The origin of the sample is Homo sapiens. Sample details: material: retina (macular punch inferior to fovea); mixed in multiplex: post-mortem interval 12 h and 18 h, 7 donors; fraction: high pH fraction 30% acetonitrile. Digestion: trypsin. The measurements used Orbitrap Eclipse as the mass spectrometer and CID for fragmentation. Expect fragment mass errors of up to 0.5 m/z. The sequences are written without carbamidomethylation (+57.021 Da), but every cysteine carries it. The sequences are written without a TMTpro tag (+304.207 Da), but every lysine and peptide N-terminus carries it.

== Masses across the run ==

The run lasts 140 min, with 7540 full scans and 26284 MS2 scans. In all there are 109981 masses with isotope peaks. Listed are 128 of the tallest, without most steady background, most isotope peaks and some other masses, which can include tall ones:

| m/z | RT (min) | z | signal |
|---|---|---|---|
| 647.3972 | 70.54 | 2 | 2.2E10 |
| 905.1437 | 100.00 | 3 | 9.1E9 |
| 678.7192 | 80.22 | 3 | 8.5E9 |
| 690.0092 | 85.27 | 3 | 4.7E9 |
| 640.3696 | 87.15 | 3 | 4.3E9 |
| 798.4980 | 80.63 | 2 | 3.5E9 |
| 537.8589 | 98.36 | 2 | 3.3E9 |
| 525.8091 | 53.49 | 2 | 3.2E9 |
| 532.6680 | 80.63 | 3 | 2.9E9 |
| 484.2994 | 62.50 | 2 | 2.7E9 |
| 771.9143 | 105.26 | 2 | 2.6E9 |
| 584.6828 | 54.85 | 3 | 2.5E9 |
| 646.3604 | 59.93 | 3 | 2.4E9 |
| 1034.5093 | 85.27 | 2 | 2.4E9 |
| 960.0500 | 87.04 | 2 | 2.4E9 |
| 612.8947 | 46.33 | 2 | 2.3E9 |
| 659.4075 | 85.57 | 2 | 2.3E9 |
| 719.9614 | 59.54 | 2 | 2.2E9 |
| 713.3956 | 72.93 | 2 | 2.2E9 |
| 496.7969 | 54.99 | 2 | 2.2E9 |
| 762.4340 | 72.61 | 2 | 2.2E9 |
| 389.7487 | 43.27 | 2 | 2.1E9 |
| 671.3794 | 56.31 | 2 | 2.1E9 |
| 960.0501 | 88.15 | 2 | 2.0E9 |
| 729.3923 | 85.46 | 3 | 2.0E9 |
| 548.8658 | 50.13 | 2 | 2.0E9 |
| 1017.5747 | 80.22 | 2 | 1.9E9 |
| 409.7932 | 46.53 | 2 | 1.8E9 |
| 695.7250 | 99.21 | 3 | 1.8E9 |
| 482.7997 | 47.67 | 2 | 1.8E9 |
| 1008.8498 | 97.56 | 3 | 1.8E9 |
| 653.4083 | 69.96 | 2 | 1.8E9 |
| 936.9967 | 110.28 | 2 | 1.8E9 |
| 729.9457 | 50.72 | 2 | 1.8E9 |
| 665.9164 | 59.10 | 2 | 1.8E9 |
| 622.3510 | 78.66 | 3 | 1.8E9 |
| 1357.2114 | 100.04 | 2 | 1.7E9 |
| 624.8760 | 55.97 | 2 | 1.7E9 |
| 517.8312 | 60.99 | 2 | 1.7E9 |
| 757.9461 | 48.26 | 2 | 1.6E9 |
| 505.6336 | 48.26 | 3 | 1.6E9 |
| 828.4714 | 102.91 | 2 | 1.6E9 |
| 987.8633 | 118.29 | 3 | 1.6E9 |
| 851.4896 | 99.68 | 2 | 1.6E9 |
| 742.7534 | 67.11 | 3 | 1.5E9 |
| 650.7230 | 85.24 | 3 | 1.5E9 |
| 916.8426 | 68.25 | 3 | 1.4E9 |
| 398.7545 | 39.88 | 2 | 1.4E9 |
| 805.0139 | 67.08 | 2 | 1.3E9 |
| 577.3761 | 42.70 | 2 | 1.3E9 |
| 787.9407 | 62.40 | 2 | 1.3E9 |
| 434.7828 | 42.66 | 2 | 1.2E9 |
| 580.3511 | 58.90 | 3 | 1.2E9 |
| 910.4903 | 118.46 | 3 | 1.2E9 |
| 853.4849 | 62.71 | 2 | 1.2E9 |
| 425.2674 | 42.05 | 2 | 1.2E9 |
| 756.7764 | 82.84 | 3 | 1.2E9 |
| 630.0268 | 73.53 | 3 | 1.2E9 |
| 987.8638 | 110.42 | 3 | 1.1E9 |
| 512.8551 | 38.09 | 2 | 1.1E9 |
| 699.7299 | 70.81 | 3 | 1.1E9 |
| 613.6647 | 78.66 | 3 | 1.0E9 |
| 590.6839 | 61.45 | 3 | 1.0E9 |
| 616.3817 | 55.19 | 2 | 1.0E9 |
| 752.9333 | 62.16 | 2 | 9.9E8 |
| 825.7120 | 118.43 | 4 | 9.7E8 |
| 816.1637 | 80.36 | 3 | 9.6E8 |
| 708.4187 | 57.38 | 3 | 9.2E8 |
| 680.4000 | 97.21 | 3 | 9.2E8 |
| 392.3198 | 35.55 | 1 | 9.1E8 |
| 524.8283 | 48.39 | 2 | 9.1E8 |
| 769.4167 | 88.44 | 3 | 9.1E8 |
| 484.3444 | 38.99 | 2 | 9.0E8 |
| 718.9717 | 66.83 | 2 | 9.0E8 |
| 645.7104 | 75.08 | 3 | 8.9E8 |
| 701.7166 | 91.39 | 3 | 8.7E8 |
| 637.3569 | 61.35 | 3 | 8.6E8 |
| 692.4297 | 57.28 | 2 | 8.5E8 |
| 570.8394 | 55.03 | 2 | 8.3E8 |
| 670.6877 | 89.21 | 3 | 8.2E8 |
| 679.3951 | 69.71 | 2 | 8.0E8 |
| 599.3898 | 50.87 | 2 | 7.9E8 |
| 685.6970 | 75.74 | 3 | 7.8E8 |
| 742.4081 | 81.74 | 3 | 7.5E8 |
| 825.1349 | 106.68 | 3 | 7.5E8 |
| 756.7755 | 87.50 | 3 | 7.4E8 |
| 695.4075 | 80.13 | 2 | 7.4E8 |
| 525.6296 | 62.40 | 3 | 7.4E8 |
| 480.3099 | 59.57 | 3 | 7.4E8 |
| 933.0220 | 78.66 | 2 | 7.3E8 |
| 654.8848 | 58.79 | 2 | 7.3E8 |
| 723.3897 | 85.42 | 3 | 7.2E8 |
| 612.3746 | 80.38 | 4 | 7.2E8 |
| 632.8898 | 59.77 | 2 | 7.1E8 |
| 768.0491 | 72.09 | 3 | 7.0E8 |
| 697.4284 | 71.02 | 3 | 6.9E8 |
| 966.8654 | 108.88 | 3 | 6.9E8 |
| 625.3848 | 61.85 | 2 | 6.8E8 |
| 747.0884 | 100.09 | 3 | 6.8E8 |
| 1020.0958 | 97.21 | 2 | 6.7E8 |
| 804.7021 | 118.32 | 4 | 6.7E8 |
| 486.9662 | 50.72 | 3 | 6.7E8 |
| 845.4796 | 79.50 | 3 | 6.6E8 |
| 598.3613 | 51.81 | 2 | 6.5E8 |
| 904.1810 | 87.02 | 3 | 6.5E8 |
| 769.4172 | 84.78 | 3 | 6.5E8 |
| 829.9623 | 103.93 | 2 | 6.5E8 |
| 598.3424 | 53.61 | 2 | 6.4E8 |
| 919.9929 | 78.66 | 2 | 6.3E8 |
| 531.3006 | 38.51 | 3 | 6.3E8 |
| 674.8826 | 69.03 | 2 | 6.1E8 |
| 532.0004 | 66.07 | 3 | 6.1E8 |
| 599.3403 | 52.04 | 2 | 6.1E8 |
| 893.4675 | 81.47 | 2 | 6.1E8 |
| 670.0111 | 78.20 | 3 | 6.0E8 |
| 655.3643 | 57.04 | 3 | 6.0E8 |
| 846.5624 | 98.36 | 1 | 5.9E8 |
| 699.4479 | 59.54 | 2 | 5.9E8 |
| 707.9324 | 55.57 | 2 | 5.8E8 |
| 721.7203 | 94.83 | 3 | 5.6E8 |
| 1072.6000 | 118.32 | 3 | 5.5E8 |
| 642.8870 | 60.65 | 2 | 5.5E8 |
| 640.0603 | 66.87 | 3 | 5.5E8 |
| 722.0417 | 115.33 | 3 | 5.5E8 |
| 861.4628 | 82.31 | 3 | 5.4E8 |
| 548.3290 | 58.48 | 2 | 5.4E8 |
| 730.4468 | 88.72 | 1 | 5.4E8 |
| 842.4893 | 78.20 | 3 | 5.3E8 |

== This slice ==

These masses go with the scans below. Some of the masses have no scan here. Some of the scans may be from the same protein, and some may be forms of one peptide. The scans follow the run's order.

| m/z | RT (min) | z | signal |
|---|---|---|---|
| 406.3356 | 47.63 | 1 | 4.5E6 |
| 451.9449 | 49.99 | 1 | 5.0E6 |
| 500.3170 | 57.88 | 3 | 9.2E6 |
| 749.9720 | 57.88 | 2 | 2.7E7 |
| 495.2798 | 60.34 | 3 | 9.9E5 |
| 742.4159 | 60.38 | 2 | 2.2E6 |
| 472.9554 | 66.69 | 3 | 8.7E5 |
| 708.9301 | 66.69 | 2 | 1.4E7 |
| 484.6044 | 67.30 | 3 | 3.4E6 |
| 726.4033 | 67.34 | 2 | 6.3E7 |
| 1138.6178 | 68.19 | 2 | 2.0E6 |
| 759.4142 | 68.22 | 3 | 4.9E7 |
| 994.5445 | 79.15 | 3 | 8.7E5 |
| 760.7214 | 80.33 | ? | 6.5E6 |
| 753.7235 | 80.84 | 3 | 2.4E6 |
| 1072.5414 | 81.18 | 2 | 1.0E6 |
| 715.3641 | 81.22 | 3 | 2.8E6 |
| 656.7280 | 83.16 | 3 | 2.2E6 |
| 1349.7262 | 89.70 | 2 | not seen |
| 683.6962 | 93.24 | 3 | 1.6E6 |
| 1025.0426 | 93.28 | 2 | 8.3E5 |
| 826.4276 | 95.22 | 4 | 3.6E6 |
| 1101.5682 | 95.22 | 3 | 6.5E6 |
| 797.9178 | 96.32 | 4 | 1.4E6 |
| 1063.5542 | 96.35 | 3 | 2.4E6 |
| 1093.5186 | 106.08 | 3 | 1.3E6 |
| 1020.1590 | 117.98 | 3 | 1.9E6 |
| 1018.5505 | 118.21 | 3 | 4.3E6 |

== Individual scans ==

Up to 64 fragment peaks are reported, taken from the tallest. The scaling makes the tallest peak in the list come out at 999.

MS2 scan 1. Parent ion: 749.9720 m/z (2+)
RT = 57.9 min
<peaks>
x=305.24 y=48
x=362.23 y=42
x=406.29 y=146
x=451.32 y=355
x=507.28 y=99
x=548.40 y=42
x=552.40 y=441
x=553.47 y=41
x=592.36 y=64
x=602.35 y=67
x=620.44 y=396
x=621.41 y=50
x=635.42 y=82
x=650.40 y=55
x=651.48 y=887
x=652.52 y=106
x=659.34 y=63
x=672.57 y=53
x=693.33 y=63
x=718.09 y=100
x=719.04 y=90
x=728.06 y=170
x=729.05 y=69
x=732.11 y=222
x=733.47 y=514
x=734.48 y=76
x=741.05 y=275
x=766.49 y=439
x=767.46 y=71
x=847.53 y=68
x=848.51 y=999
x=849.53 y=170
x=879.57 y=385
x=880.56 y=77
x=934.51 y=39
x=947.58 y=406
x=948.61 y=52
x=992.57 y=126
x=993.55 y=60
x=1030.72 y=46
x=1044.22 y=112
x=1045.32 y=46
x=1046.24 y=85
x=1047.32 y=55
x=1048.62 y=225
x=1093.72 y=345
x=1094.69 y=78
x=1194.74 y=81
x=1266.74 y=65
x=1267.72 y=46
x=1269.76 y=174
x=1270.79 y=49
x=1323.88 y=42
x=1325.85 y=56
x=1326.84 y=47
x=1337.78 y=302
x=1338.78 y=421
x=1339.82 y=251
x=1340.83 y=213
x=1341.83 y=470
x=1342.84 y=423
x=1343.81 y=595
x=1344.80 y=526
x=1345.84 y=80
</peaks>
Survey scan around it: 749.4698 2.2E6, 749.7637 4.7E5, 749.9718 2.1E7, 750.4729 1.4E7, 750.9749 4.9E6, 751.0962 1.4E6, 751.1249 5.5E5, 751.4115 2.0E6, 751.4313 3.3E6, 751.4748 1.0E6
Ions assigned:
406.29	b1
451.32	y1
507.28	b2
592.36	a3
602.35	b3-H2O
620.44	b3
621.41	b3+i
651.48	y3
652.52	y3+i
741.05	p-H2O^2
848.51	b5
849.53	b5+i
879.57	y5
880.56	y5+i
992.57	y6
993.55	y6+i
1030.72	b7-H2O
1048.62	b7
1093.72	y7
1094.69	y7+i
Likeliest peptide: TTLVESLK
Confidence in the match: almost certain
Protein: Death-associated protein kinase 1 (DAPK1, P53355)

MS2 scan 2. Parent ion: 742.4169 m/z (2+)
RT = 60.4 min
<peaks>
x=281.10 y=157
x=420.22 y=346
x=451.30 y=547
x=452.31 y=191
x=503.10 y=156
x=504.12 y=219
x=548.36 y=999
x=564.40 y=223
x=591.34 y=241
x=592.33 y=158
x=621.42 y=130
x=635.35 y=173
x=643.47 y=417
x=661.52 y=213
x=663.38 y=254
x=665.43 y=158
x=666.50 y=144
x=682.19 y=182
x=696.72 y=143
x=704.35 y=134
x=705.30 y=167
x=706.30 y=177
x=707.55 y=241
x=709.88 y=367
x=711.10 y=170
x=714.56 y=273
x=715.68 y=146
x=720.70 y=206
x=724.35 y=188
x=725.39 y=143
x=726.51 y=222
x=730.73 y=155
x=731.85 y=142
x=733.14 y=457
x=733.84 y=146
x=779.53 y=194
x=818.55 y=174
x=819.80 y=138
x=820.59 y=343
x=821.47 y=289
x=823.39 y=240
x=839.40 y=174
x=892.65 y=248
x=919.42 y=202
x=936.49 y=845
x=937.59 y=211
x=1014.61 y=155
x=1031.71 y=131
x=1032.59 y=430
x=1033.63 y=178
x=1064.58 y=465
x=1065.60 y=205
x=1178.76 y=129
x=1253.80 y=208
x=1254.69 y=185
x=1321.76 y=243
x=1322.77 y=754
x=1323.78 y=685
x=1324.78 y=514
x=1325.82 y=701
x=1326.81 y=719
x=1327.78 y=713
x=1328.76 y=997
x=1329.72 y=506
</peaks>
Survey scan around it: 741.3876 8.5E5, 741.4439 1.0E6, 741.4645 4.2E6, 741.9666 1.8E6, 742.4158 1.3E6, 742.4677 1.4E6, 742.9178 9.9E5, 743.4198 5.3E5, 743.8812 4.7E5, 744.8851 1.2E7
Ions assigned:
420.22	b1
451.30	y1
452.31	y1+i
548.36	y2
635.35	a3
643.47	y3-H2O
661.52	y3
663.38	b3
733.14	p-H2O^2
821.47	y4
823.39	b4
936.49	b5
937.59	b5+i
1064.58	y6
1065.60	y6+i
Likeliest peptide: DGWCLPK
Confidence in the match: almost certain
Protein: General transcription factor 3C polypeptide 5 (GTF3C5, Q9Y5Q8)

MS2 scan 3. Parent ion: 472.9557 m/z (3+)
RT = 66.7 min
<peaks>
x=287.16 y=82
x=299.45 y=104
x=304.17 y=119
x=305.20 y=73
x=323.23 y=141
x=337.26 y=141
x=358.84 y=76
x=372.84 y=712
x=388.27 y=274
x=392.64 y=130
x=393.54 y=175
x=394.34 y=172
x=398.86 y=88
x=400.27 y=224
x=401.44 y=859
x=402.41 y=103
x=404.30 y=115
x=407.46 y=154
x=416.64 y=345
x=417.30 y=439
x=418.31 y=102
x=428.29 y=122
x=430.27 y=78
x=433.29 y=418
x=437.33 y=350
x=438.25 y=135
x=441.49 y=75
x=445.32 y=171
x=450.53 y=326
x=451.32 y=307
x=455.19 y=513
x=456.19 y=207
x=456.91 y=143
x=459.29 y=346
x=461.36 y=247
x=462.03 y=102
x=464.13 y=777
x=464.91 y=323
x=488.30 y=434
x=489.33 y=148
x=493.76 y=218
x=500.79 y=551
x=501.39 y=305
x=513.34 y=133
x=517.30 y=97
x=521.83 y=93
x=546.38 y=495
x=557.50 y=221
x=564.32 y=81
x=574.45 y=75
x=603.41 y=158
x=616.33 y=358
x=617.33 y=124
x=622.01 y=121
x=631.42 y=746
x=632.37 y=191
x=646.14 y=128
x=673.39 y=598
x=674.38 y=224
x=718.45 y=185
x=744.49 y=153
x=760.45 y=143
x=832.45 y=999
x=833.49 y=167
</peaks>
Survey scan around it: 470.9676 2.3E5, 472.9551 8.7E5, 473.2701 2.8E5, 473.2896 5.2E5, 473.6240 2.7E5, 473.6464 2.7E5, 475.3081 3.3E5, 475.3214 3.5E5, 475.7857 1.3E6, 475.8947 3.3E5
Ions assigned:
287.16	y2-NH3
304.17	y2
337.26	y6^2
400.27	y3-NH3
401.44	b5^2
404.30	b1
417.30	y3
418.31	y3+i
488.30	y4
489.33	y4+i
500.79	b7^2
517.30	b2
557.50	b8^2
603.41	a3
616.33	y5
617.33	y5+i
622.01	b9^2
631.42	b3
632.37	b3+i
673.39	y6
674.38	y6+i
744.49	b4
Likeliest peptide: VLNLGQALER
Confidence in the match: almost certain
Protein: THO complex subunit 2 (THOC2, Q8NI27)

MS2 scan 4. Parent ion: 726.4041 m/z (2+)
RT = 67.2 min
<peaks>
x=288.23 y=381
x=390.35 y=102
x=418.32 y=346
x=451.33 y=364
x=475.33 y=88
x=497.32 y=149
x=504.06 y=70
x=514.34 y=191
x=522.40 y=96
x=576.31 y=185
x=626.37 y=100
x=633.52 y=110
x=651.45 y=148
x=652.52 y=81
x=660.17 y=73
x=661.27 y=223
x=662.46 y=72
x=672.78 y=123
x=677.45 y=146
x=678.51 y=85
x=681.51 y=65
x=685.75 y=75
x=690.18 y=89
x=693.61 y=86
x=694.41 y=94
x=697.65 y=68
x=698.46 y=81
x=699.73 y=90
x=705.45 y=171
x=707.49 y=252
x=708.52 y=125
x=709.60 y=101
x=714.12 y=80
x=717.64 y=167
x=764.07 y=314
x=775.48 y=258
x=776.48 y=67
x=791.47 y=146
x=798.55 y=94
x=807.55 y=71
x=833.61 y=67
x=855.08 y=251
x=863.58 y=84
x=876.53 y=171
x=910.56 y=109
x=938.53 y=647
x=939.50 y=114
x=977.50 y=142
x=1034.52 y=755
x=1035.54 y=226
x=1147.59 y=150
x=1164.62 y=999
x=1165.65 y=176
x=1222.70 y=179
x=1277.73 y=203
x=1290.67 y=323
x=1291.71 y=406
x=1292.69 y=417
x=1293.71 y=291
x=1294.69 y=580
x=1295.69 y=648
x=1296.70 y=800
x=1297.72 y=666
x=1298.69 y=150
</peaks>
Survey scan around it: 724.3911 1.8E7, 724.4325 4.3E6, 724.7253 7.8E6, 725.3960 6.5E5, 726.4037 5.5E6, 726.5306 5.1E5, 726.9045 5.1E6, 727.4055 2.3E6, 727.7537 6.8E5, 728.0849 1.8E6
Ions assigned:
288.23	y2
390.35	a1
418.32	b1
475.33	b2
497.32	y4-NH3
514.34	y4
633.52	a3
661.27	b3
662.46	b3+i
677.45	y5
678.51	y5+i
717.64	p-H2O^2
775.48	b4
776.48	b4+i
791.47	y6
910.56	a5
938.53	b5
939.50	b5+i
977.50	y7
1034.52	y8
1147.59	b7-NH3
1164.62	b7
1165.65	b7+i
1277.73	b8
Likeliest peptide: LGWNYPEIR
Confidence in the match: almost certain
Protein: Cyclic nucleotide-gated channel alpha-1 (CNGA1, P29973)

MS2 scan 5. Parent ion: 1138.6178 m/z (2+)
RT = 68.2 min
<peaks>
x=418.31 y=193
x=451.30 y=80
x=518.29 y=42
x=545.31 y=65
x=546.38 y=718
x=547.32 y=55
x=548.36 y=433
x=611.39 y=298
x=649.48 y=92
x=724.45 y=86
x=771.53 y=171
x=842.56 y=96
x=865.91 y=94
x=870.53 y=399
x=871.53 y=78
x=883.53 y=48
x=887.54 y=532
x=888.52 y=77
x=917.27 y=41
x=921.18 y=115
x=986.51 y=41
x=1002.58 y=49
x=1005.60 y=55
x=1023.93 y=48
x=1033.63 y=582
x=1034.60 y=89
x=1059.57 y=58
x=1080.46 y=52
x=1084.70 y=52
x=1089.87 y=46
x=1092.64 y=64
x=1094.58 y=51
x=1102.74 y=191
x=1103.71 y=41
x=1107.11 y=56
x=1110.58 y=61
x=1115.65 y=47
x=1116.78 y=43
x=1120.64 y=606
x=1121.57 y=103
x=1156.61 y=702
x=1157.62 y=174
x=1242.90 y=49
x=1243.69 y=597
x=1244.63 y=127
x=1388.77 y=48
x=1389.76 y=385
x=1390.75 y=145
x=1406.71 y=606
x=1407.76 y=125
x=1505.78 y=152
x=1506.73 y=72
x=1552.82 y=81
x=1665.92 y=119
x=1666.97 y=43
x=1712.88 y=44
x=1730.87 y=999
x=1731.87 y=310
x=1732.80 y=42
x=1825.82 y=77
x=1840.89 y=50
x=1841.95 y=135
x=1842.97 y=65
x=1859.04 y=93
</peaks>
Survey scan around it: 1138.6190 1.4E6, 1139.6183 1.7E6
Ions assigned:
418.31	b1
451.30	y1
518.29	a2
546.38	b2
547.32	b2+i
611.39	y2
724.45	y3
771.53	b4
842.56	a5
865.91	y12^2
870.53	b5
871.53	b5+i
887.54	y4
888.52	y4+i
921.18	y13-H2O^2
1002.58	y5
1005.60	a6
1033.63	b6
1034.60	b6+i
1059.57	y6
1092.64	a7
1102.74	b7-H2O
1120.64	b7
1121.57	b7+i
1156.61	y7
1157.62	y7+i
1243.69	y8
1244.63	y8+i
1388.77	y9-H2O
1389.76	b10
1390.75	b10+i
1406.71	y9
1407.76	y9+i
1505.78	y10
1506.73	y10+i
1552.82	b11
1665.92	b12
1666.97	b12+i
1712.88	y12-H2O
1730.87	y12
1731.87	y12+i
1825.82	b13
1840.89	y13-H2O
1841.95	y13-NH3
1842.97	y13-NH3+i
1859.04	y13
Likeliest peptide: LQPQVYSPGDYICK
Confidence in the match: almost certain
Protein: Cyclic nucleotide-gated channel alpha-1 (CNGA1, P29973)

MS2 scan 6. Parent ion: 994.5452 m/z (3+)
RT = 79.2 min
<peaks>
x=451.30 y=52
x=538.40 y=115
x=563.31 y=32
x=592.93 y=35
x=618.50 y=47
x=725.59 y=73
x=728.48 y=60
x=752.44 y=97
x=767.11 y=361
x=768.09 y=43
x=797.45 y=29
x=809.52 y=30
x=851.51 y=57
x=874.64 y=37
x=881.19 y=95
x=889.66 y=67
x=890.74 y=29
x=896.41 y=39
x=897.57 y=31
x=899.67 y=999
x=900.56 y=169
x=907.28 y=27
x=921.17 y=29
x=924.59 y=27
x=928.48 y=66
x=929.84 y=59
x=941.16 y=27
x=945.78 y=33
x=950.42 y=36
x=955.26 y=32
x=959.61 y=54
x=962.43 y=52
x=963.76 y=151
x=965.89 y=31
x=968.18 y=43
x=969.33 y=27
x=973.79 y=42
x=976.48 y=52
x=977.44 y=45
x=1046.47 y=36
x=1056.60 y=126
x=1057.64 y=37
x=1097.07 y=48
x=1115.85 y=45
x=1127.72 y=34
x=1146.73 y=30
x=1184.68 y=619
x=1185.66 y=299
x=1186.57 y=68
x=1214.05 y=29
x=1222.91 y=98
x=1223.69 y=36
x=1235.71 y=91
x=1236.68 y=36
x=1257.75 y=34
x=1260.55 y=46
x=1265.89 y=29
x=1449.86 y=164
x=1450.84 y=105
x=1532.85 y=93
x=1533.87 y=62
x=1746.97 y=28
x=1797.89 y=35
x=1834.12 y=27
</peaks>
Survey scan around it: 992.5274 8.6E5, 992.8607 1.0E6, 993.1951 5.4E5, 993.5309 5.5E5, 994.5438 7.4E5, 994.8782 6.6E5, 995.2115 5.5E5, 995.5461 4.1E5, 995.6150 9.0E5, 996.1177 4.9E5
Ions assigned:
451.30	y1
538.40	y2
618.50	y9^2
728.48	b3
752.44	y4
767.11	y12^2
797.45	b4-H2O
809.52	b12^2
851.51	y5
899.67	y15^2
928.48	b5
963.76	y16^2
1056.60	b6
1057.64	b6+i
1115.85	b18^2
1127.72	y19^2
1184.68	b7
1185.66	b7+i
1222.91	b20^2
1235.71	y9
1236.68	y9+i
1449.86	b10
1450.84	b10+i
1532.85	y12
1533.87	y12+i
1746.97	b13
1797.89	y15
Likeliest peptide: YFISLQQPPAPAEPESAVDVSK
Confidence in the match: almost certain
Protein: E3 ubiquitin-protein ligase RNF25 (RNF25, Q96BH1)

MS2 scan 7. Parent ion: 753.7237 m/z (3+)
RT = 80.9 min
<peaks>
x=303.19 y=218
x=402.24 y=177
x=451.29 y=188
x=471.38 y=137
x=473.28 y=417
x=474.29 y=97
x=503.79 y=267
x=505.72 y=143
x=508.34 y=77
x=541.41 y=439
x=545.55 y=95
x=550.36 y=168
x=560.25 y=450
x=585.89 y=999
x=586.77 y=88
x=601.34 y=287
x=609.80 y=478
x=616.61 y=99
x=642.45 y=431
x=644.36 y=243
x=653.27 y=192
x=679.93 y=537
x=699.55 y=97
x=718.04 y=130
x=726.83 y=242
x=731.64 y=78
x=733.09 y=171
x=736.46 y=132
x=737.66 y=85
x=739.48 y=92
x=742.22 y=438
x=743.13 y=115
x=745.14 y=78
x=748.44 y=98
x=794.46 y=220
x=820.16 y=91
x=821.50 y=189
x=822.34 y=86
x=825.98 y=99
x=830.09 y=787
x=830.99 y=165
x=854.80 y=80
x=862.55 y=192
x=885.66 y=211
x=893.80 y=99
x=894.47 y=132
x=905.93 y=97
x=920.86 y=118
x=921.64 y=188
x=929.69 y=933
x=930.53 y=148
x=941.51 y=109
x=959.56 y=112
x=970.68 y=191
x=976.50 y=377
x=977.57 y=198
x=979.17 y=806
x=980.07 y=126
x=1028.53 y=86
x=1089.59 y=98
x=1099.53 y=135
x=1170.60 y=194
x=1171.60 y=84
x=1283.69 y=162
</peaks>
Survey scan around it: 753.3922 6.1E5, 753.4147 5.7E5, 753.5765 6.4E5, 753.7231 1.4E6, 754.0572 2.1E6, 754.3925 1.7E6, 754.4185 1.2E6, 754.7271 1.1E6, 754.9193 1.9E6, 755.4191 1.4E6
Ions assigned:
303.19	y2
402.24	y3
473.28	y4
474.29	y4+i
545.55	y9^2
585.89	b8^2
601.34	y5
616.61	y11^2
642.45	b9^2
699.55	b10^2
748.44	y6
794.46	b4
830.09	b12^2
862.55	y7
921.64	y16^2
929.69	b14^2
941.51	b5
976.50	y8
977.57	y8+i
979.17	b15^2
1028.53	b6
1089.59	y9
1099.53	b7
1170.60	b8
1171.60	b8+i
1283.69	b9
Likeliest peptide: LM[Oxidation]NDFSAALNNFQAVQR
Confidence in the match: almost certain
Protein: Syntaxin-12 (STX12, Q86Y82)

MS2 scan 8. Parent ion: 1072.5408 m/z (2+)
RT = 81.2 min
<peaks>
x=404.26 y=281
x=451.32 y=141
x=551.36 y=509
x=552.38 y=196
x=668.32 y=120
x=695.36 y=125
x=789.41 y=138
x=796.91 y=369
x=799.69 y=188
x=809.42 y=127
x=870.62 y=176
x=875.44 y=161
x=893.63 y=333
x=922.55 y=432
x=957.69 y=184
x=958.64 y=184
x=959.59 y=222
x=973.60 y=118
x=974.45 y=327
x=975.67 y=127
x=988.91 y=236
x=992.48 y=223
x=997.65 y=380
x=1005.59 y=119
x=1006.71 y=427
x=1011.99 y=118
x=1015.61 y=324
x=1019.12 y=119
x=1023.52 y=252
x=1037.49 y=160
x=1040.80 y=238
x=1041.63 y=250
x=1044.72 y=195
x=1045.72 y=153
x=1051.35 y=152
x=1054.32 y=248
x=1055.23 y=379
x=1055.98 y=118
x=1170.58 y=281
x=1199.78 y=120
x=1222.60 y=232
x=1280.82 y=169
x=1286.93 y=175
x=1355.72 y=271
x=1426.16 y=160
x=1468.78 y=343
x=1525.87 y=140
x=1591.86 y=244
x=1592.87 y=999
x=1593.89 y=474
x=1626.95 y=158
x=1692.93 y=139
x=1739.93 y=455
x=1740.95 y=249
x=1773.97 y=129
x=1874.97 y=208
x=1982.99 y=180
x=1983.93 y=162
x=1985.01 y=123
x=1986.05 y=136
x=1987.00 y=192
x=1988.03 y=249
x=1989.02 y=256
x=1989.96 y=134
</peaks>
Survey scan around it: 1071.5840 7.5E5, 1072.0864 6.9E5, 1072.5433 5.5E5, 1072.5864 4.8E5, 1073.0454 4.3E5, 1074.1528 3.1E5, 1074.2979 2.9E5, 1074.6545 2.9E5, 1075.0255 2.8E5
Ions assigned:
668.32	y12^2
695.36	b3
789.41	y7
809.42	b4
922.55	b5
974.45	y9
1005.59	b6-H2O
1006.71	b15^2
1023.52	b6
1170.58	b7
1222.60	y11
1355.72	b9
1468.78	b10
1525.87	b11
1626.95	b12
1692.93	y15
1773.97	b13
1874.97	b14
Likeliest peptide: FNENITFGQLGTFTHN
Confidence in the match: almost certain
Protein: Uncharacterized protein KIAA0513 (KIAA0513, O60268)

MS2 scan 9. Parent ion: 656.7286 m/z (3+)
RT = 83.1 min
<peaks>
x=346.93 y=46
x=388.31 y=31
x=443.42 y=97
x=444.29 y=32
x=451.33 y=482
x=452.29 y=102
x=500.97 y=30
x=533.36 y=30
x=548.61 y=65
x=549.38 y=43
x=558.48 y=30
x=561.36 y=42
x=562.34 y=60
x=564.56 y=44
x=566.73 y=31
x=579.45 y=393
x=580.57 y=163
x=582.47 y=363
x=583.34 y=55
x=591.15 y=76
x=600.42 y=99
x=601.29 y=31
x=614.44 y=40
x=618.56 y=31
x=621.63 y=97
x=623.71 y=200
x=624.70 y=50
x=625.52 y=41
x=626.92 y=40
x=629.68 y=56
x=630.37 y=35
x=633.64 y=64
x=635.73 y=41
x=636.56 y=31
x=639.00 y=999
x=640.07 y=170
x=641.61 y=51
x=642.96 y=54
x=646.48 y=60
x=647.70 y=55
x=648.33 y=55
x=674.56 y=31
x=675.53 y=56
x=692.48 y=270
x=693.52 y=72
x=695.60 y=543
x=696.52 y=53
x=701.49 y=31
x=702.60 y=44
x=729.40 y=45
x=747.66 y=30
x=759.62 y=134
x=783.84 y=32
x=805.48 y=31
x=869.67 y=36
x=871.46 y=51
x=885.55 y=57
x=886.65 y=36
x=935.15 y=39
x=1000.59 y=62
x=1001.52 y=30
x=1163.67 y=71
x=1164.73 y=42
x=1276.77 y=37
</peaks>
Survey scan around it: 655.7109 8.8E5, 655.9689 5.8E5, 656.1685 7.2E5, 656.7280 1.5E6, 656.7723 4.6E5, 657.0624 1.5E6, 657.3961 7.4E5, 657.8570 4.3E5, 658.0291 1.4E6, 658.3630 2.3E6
Ions assigned:
443.42	b6^2
451.33	y1
452.29	y1+i
533.36	b2
561.36	y2-H2O
562.34	y2-NH3
579.45	y2
580.57	y2+i
582.47	b8^2
630.37	b3
639.00	b9^2
692.48	y3
693.52	y3+i
695.60	b10^2
701.49	a4
729.40	b4
759.62	b11^2
805.48	y4
885.55	b6
886.65	b6+i
1000.59	b7
1001.52	b7+i
1163.67	b8
1276.77	b9
Likeliest peptide: IDPVGVDYILQK
Confidence in the match: almost certain
Protein: Bridge-like lipid transfer protein family member 1 (BLTP1, Q2LD37)

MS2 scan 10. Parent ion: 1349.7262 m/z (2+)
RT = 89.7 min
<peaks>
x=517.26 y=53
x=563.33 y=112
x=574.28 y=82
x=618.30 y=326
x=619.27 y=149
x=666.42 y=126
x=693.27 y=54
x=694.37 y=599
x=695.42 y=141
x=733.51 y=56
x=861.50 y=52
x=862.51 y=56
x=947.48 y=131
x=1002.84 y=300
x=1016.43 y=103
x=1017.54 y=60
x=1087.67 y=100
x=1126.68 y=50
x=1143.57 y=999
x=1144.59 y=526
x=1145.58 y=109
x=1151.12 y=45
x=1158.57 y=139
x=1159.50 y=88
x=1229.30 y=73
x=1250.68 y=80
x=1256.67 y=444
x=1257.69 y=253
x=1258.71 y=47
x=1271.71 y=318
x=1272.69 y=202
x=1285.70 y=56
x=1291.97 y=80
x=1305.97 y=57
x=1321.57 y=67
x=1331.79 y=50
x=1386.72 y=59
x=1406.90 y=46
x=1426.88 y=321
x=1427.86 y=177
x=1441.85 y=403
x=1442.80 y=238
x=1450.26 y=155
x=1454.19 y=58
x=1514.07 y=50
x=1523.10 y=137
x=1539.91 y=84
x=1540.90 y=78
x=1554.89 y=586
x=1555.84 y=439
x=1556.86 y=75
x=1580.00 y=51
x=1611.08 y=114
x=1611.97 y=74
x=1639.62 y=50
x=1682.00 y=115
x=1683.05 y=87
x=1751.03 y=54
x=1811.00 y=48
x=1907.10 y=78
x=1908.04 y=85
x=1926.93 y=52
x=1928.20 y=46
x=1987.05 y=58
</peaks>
Ions assigned:
517.26	y4
563.33	b3
618.30	y5
619.27	y5+i
666.42	a4
694.37	b4
695.42	b4+i
733.51	y6
947.48	y8
1002.84	y20^2
1016.43	b8
1017.54	b8+i
1087.67	b9 or y22-H2O^2
1126.68	y10-NH3
1143.57	y10
1144.59	y10+i
1158.57	b10
1159.50	b10+i
1256.67	y11
1257.69	y11+i
1271.71	b11
1272.69	b11+i
1426.88	y13
1427.86	y13+i
1441.85	b13
1442.80	b13+i
1539.91	y14
1540.90	y14+i
1554.89	b14
1555.84	b14+i
1611.08	y15
1611.97	y15+i
1682.00	y16
1683.05	y16+i
1751.03	b16
1907.10	y19
1908.04	y19+i
1987.05	y20-NH3
Likeliest peptide: NSGMPPGAAAIAVLPVTLDTPMNR as its M+1 isotope
Confidence in the match: almost certain
Protein: Dihydropteridine reductase (QDPR, P09417)

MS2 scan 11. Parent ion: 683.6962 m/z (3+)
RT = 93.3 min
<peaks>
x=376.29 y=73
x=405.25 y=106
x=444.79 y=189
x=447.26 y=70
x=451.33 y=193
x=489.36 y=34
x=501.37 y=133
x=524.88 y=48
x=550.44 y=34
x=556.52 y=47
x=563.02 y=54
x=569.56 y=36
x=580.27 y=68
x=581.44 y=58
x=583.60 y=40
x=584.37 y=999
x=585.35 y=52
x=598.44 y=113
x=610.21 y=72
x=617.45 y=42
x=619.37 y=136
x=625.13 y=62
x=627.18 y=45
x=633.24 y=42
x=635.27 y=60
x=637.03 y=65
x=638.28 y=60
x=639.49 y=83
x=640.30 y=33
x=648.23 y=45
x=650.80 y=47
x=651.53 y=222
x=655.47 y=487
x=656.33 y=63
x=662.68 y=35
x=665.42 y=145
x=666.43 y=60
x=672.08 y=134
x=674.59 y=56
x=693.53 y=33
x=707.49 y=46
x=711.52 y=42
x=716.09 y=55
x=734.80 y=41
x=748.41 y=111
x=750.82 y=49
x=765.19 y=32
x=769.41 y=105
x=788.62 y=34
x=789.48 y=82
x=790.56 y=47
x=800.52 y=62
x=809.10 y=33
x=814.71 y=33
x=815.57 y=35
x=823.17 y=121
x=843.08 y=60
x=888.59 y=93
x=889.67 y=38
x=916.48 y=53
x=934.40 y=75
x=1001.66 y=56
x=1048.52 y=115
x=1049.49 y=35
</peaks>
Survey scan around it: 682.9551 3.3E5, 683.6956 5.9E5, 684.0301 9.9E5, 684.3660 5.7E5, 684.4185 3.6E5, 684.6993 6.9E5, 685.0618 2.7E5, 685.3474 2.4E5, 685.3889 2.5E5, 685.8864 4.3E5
Ions assigned:
376.29	b1
405.25	y3
444.79	b5^2
489.36	b2
501.37	b6^2
524.88	y8^2
619.37	y5
651.53	b8^2
748.41	y6
789.48	b4
790.56	b4+i
823.17	b11^2
888.59	b5
889.67	b5+i
934.40	y7
1001.66	b6
1048.52	y8
1049.49	y8+i
Likeliest peptide: AIWNVINWEN[Deamidated]VTER
Confidence in the match: highly likely
Protein: Superoxide dismutase [Mn], mitochondrial (SOD2, P04179)

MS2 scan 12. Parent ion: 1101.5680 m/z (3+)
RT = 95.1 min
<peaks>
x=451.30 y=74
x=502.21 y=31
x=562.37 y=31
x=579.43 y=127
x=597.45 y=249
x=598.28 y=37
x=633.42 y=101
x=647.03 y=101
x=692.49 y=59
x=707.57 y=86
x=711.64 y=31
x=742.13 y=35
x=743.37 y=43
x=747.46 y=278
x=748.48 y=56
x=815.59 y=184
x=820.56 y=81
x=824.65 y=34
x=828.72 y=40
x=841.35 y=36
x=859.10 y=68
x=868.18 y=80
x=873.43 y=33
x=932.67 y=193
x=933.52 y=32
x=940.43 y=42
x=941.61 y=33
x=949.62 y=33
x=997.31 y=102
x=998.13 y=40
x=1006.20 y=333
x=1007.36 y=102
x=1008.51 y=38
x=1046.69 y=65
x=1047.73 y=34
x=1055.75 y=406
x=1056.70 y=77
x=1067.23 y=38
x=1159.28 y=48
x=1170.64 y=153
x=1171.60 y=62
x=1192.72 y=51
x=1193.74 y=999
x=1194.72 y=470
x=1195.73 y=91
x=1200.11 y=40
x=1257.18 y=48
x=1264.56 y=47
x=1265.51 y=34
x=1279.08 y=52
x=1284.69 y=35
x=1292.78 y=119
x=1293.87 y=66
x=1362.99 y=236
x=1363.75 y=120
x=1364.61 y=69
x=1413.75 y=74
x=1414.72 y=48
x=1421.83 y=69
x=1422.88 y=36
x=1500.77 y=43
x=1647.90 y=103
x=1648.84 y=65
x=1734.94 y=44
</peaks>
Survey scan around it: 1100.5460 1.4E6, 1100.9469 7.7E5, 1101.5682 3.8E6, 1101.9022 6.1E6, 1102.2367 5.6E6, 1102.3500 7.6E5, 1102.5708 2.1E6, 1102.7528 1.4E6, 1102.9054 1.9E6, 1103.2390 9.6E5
Ions assigned:
451.30	y1
562.37	y2-NH3
579.43	y2
597.45	y7^2
633.42	b3
647.03	y8^2
692.49	y3
707.57	b9^2
747.46	b4
748.48	b4+i
815.59	b11-H2O^2
820.56	y4
824.65	b11^2
828.72	y11^2
859.10	b12-H2O^2
868.18	b12^2
932.67	b13-H2O^2 or y5-NH3
949.62	y5
1006.20	b14^2
1046.69	b15-H2O^2
1055.75	b15^2
1067.23	y15^2
1170.64	b7
1171.60	b7+i
1193.74	y7
1194.72	y7+i
1284.69	b8
1292.78	y8
1293.87	y8+i
1362.99	b20^2
1413.75	b9
1414.72	b9+i
1421.83	y9
1422.88	y9+i
1500.77	b10
1647.90	b11
1648.84	b11+i
1734.94	b12
Likeliest peptide: NTLNPYYNESFSFEVPFEQIQK
Confidence in the match: almost certain
Protein: Synaptotagmin-1 (SYT1, P21579)

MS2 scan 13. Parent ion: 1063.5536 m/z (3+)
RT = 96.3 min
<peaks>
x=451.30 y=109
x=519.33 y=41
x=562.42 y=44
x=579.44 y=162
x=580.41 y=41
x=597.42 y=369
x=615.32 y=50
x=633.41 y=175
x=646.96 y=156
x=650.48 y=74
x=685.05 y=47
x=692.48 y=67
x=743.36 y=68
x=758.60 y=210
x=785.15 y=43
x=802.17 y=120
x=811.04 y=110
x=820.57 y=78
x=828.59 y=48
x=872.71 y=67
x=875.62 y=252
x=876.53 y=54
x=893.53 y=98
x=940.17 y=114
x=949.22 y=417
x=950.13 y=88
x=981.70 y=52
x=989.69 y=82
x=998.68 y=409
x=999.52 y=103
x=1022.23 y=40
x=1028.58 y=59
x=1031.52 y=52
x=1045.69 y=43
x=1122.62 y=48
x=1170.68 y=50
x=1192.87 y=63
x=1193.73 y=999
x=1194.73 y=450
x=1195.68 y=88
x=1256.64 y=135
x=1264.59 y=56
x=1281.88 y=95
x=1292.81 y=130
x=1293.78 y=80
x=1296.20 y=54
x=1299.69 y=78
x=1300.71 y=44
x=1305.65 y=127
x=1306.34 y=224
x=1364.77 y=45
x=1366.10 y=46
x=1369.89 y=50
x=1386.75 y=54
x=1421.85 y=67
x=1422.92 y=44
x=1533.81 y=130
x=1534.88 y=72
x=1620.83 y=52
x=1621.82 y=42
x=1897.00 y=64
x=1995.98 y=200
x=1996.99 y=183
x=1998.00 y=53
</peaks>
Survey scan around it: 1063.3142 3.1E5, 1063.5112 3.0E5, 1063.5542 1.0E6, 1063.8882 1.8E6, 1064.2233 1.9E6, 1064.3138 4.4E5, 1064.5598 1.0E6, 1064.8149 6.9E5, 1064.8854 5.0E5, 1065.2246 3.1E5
Against scan 12, the neutral mass is about 114.04 Da lighter. The peaks in common include scan 12's y3, y4, y7, y7^2, y8, y8^2, y9 and y11^2. Shifted by that mass: scan 12's b3 to 519.33 (b2 here), b4 to 633.41 (b3 here), b8 to 1170.68 (b7 here), b9 to 1299.69 (b8 here), b10 to 1386.75 (b9 here).
Ions assigned:
451.30	y1
519.33	b2
562.42	y2-NH3
579.44	y2
580.41	y2+i
597.42	y7^2
615.32	b3-H2O
633.41	b3
646.96	y8^2
692.48	y3
758.60	b10-H2O^2
785.15	y10^2
802.17	b11-H2O^2
811.04	b11^2
820.57	y4
828.59	y11^2
875.62	b12-H2O^2 or b5-H2O
893.53	b5
940.17	b13-H2O^2
949.22	b13^2
989.69	b14-H2O^2
998.68	b14^2
1028.58	a6
1170.68	b7
1193.73	y7
1194.73	y7+i
1292.81	y8
1293.78	y8+i
1299.69	b8
1300.71	b8+i
1305.65	b19^2
1369.89	b20^2
1386.75	b9
1421.85	y9
1422.92	y9+i
1533.81	b10
1534.88	b10+i
1620.83	b11
1621.82	b11+i
1897.00	b13
1995.98	b14
1996.99	b14+i
Likeliest peptide: TLNPYYNESFSFEVPFEQIQK
Confidence in the match: almost certain
Protein: Synaptotagmin-1 (SYT1, P21579)

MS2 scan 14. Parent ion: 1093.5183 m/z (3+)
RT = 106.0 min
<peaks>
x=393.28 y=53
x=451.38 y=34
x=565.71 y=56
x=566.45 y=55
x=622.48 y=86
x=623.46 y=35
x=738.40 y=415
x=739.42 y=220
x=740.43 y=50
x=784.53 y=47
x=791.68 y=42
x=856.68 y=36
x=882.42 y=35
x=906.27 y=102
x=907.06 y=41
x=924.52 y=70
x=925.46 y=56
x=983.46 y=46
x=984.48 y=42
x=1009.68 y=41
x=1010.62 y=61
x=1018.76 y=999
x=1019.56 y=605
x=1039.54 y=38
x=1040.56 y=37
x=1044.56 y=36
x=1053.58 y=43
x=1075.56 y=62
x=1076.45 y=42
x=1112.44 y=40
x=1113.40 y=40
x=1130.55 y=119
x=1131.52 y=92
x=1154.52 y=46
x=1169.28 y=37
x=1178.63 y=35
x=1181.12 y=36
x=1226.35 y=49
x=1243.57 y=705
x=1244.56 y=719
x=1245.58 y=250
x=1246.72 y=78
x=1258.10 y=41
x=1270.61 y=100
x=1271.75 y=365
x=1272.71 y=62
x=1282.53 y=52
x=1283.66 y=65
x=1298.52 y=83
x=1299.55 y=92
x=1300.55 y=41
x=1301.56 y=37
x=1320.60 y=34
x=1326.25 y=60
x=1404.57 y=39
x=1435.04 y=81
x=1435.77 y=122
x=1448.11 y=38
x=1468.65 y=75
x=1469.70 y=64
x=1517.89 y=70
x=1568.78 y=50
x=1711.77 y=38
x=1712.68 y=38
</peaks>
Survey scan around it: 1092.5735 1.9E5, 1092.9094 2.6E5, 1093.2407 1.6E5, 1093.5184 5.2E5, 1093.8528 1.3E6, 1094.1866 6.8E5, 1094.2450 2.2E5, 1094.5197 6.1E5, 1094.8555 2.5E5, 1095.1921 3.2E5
Ions assigned:
393.28	y3
622.48	b8^2
738.40	y6
739.42	y6+i
906.27	b13^2 or y14^2
924.52	y7
983.46	b6
1018.76	y16^2
1039.54	y8
1130.55	b7
1131.52	b7+i
1154.52	y9
1243.57	b8
1282.53	y10
1435.04	b21-H2O^2 or b21-NH3^2
1711.77	y13
1712.68	y13+i
Likeliest peptide: TVTCCGFIPQVNEWQDDWPTFFAR
Confidence in the match: highly likely
Protein: Fructosamine-3-kinase (FN3K, Q9H479)

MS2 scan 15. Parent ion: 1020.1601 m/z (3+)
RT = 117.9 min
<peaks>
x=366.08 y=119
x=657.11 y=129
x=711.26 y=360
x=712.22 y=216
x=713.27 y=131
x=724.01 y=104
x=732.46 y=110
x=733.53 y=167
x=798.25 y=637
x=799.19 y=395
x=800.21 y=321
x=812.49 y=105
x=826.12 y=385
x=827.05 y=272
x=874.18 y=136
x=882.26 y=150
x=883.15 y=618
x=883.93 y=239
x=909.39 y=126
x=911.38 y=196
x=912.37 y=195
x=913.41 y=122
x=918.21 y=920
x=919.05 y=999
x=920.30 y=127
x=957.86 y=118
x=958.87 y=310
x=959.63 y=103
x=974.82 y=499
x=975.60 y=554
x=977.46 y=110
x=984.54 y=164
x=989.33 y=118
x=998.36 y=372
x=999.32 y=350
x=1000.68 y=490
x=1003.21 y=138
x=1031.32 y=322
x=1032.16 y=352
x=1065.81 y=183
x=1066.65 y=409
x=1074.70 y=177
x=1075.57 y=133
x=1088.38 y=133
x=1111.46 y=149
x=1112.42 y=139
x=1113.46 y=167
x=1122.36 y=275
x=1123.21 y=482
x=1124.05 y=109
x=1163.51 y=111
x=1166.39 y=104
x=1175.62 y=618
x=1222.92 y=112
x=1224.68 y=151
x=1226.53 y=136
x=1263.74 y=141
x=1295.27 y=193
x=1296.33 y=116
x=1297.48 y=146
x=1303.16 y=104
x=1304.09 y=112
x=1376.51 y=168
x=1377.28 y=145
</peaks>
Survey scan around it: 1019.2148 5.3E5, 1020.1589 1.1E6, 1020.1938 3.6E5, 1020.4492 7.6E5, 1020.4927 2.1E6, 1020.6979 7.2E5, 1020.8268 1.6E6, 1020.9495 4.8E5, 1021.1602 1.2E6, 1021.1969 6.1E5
Ions assigned:
711.26	y5
712.22	y5+i
732.46	b5
798.25	y6
799.19	y6+i
826.12	b12^2
911.38	y7
918.21	b14^2
974.82	b15^2
998.36	y8
1031.32	b16^2
1074.70	b17^2
1111.46	y9
1224.68	y10
Likeliest peptide: LAAATEQDMNDWLALLSLSCCESR
Confidence in the match: highly likely
Protein: Tectonin beta-propeller repeat-containing protein 1 (TECPR1, Q7Z6L1)

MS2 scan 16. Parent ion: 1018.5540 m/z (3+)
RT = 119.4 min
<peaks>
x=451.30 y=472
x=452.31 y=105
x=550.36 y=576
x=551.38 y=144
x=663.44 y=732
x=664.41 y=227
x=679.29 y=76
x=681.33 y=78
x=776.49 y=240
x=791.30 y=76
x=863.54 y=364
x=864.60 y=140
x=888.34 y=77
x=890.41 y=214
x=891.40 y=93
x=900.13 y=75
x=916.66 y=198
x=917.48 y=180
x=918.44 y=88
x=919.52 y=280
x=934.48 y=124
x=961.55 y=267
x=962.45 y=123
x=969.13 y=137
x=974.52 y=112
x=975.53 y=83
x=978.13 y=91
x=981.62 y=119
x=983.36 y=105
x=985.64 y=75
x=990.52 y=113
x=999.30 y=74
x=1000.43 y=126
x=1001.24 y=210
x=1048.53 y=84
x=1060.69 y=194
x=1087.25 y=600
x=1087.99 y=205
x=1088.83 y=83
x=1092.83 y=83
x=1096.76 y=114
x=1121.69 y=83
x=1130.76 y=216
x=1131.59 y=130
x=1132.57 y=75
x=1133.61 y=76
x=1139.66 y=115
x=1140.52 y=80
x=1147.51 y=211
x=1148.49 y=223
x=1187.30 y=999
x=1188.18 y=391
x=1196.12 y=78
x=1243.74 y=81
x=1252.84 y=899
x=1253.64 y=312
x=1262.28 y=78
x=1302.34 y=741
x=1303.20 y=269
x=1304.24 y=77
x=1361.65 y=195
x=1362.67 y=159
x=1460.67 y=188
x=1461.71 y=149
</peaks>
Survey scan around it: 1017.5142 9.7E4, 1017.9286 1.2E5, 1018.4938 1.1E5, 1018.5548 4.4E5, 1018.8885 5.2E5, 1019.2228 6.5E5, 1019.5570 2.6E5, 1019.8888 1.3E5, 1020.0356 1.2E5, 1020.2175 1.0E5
Ions assigned:
451.30	y1
452.31	y1+i
550.36	y2
551.38	y2+i
663.44	y3
664.41	y3+i
681.33	b9^2
776.49	y4
791.30	b3
863.54	y5
864.60	y5+i
890.41	b4
891.40	b4+i
934.48	y6
961.55	b5
962.45	b5+i
981.62	b14^2
1048.53	b6
1060.69	b16^2
1087.25	b17-H2O^2
1139.66	b18^2
1147.51	b7
1187.30	b19-H2O^2
1196.12	b19^2
1243.74	b20-H2O^2
1252.84	b20^2
1302.34	b21^2
1361.65	b9
1362.67	b9+i
1460.67	b10
1461.71	b10+i
Likeliest peptide: NWWVASVDVVENEEASASIIVK
Confidence in the match: almost certain
Protein: Dihydropteridine reductase (QDPR, P09417)

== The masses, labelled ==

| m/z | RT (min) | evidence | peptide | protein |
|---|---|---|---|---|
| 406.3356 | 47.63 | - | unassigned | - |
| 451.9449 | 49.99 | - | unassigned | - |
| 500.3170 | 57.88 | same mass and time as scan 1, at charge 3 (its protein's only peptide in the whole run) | TTLVESLK | DAPK1 (rests on one peptide) |
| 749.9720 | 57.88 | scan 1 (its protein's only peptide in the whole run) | TTLVESLK | DAPK1 (rests on one peptide) |
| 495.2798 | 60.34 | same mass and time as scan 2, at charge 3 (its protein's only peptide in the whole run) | DGWCLPK | GTF3C5 (rests on one peptide) |
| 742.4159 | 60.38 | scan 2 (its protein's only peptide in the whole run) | DGWCLPK | GTF3C5 (rests on one peptide) |
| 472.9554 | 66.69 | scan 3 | VLNLGQALER | THOC2 |
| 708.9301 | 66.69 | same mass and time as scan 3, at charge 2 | VLNLGQALER | THOC2 |
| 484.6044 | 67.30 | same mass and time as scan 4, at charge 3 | LGWNYPEIR | CNGA1 |
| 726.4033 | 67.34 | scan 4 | LGWNYPEIR | CNGA1 |
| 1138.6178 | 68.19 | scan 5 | LQPQVYSPGDYICK | CNGA1 |
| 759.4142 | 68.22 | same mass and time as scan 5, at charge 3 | LQPQVYSPGDYICK | CNGA1 |
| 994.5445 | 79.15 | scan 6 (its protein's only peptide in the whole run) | YFISLQQPPAPAEPESAVDVSK | RNF25 (rests on one peptide) |
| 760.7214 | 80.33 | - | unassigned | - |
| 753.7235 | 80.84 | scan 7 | LM[Oxidation]NDFSAALNNFQAVQR | STX12 |
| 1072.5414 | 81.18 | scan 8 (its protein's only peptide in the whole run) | FNENITFGQLGTFTHN | KIAA0513 (rests on one peptide) |
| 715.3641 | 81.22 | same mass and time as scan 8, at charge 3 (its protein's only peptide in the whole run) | FNENITFGQLGTFTHN | KIAA0513 (rests on one peptide) |
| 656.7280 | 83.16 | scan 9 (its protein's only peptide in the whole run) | IDPVGVDYILQK | BLTP1 (rests on one peptide) |
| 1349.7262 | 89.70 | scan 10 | NSGMPPGAAAIAVLPVTLDTPMNR as its M+1 isotope | QDPR |
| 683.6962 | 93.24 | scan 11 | AIWNVINWEN[Deamidated]VTER | SOD2 |
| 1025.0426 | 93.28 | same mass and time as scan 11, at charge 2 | AIWNVINWEN[Deamidated]VTER | SOD2 |
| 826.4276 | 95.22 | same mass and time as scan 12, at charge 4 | NTLNPYYNESFSFEVPFEQIQK | SYT1 |
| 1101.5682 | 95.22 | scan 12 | NTLNPYYNESFSFEVPFEQIQK | SYT1 |
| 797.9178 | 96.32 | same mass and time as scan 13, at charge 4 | TLNPYYNESFSFEVPFEQIQK | SYT1 |
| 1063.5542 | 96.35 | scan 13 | TLNPYYNESFSFEVPFEQIQK | SYT1 |
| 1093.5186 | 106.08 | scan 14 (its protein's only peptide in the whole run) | TVTCCGFIPQVNEWQDDWPTFFAR | FN3K (rests on one peptide) |
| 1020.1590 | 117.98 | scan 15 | LAAATEQDMNDWLALLSLSCCESR | TECPR1 |
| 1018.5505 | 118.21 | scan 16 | NWWVASVDVVENEEASASIIVK | QDPR |

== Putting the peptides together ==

- Scans 4 and 5: 2 peptides of Cyclic nucleotide-gated channel alpha-1 (CNGA1, P29973). These scans cover residues 259-267 and 491-504 of its 686 residues.
- Scans 10 and 16: 2 peptides of Dihydropteridine reductase (QDPR, P09417). These scans cover residues 34-55 and 168-191 of its 244 residues.
- Scans 12 and 13: 2 peptides of Synaptotagmin-1 (SYT1, P21579). These scans cover residues 334-355 of its 422 residues.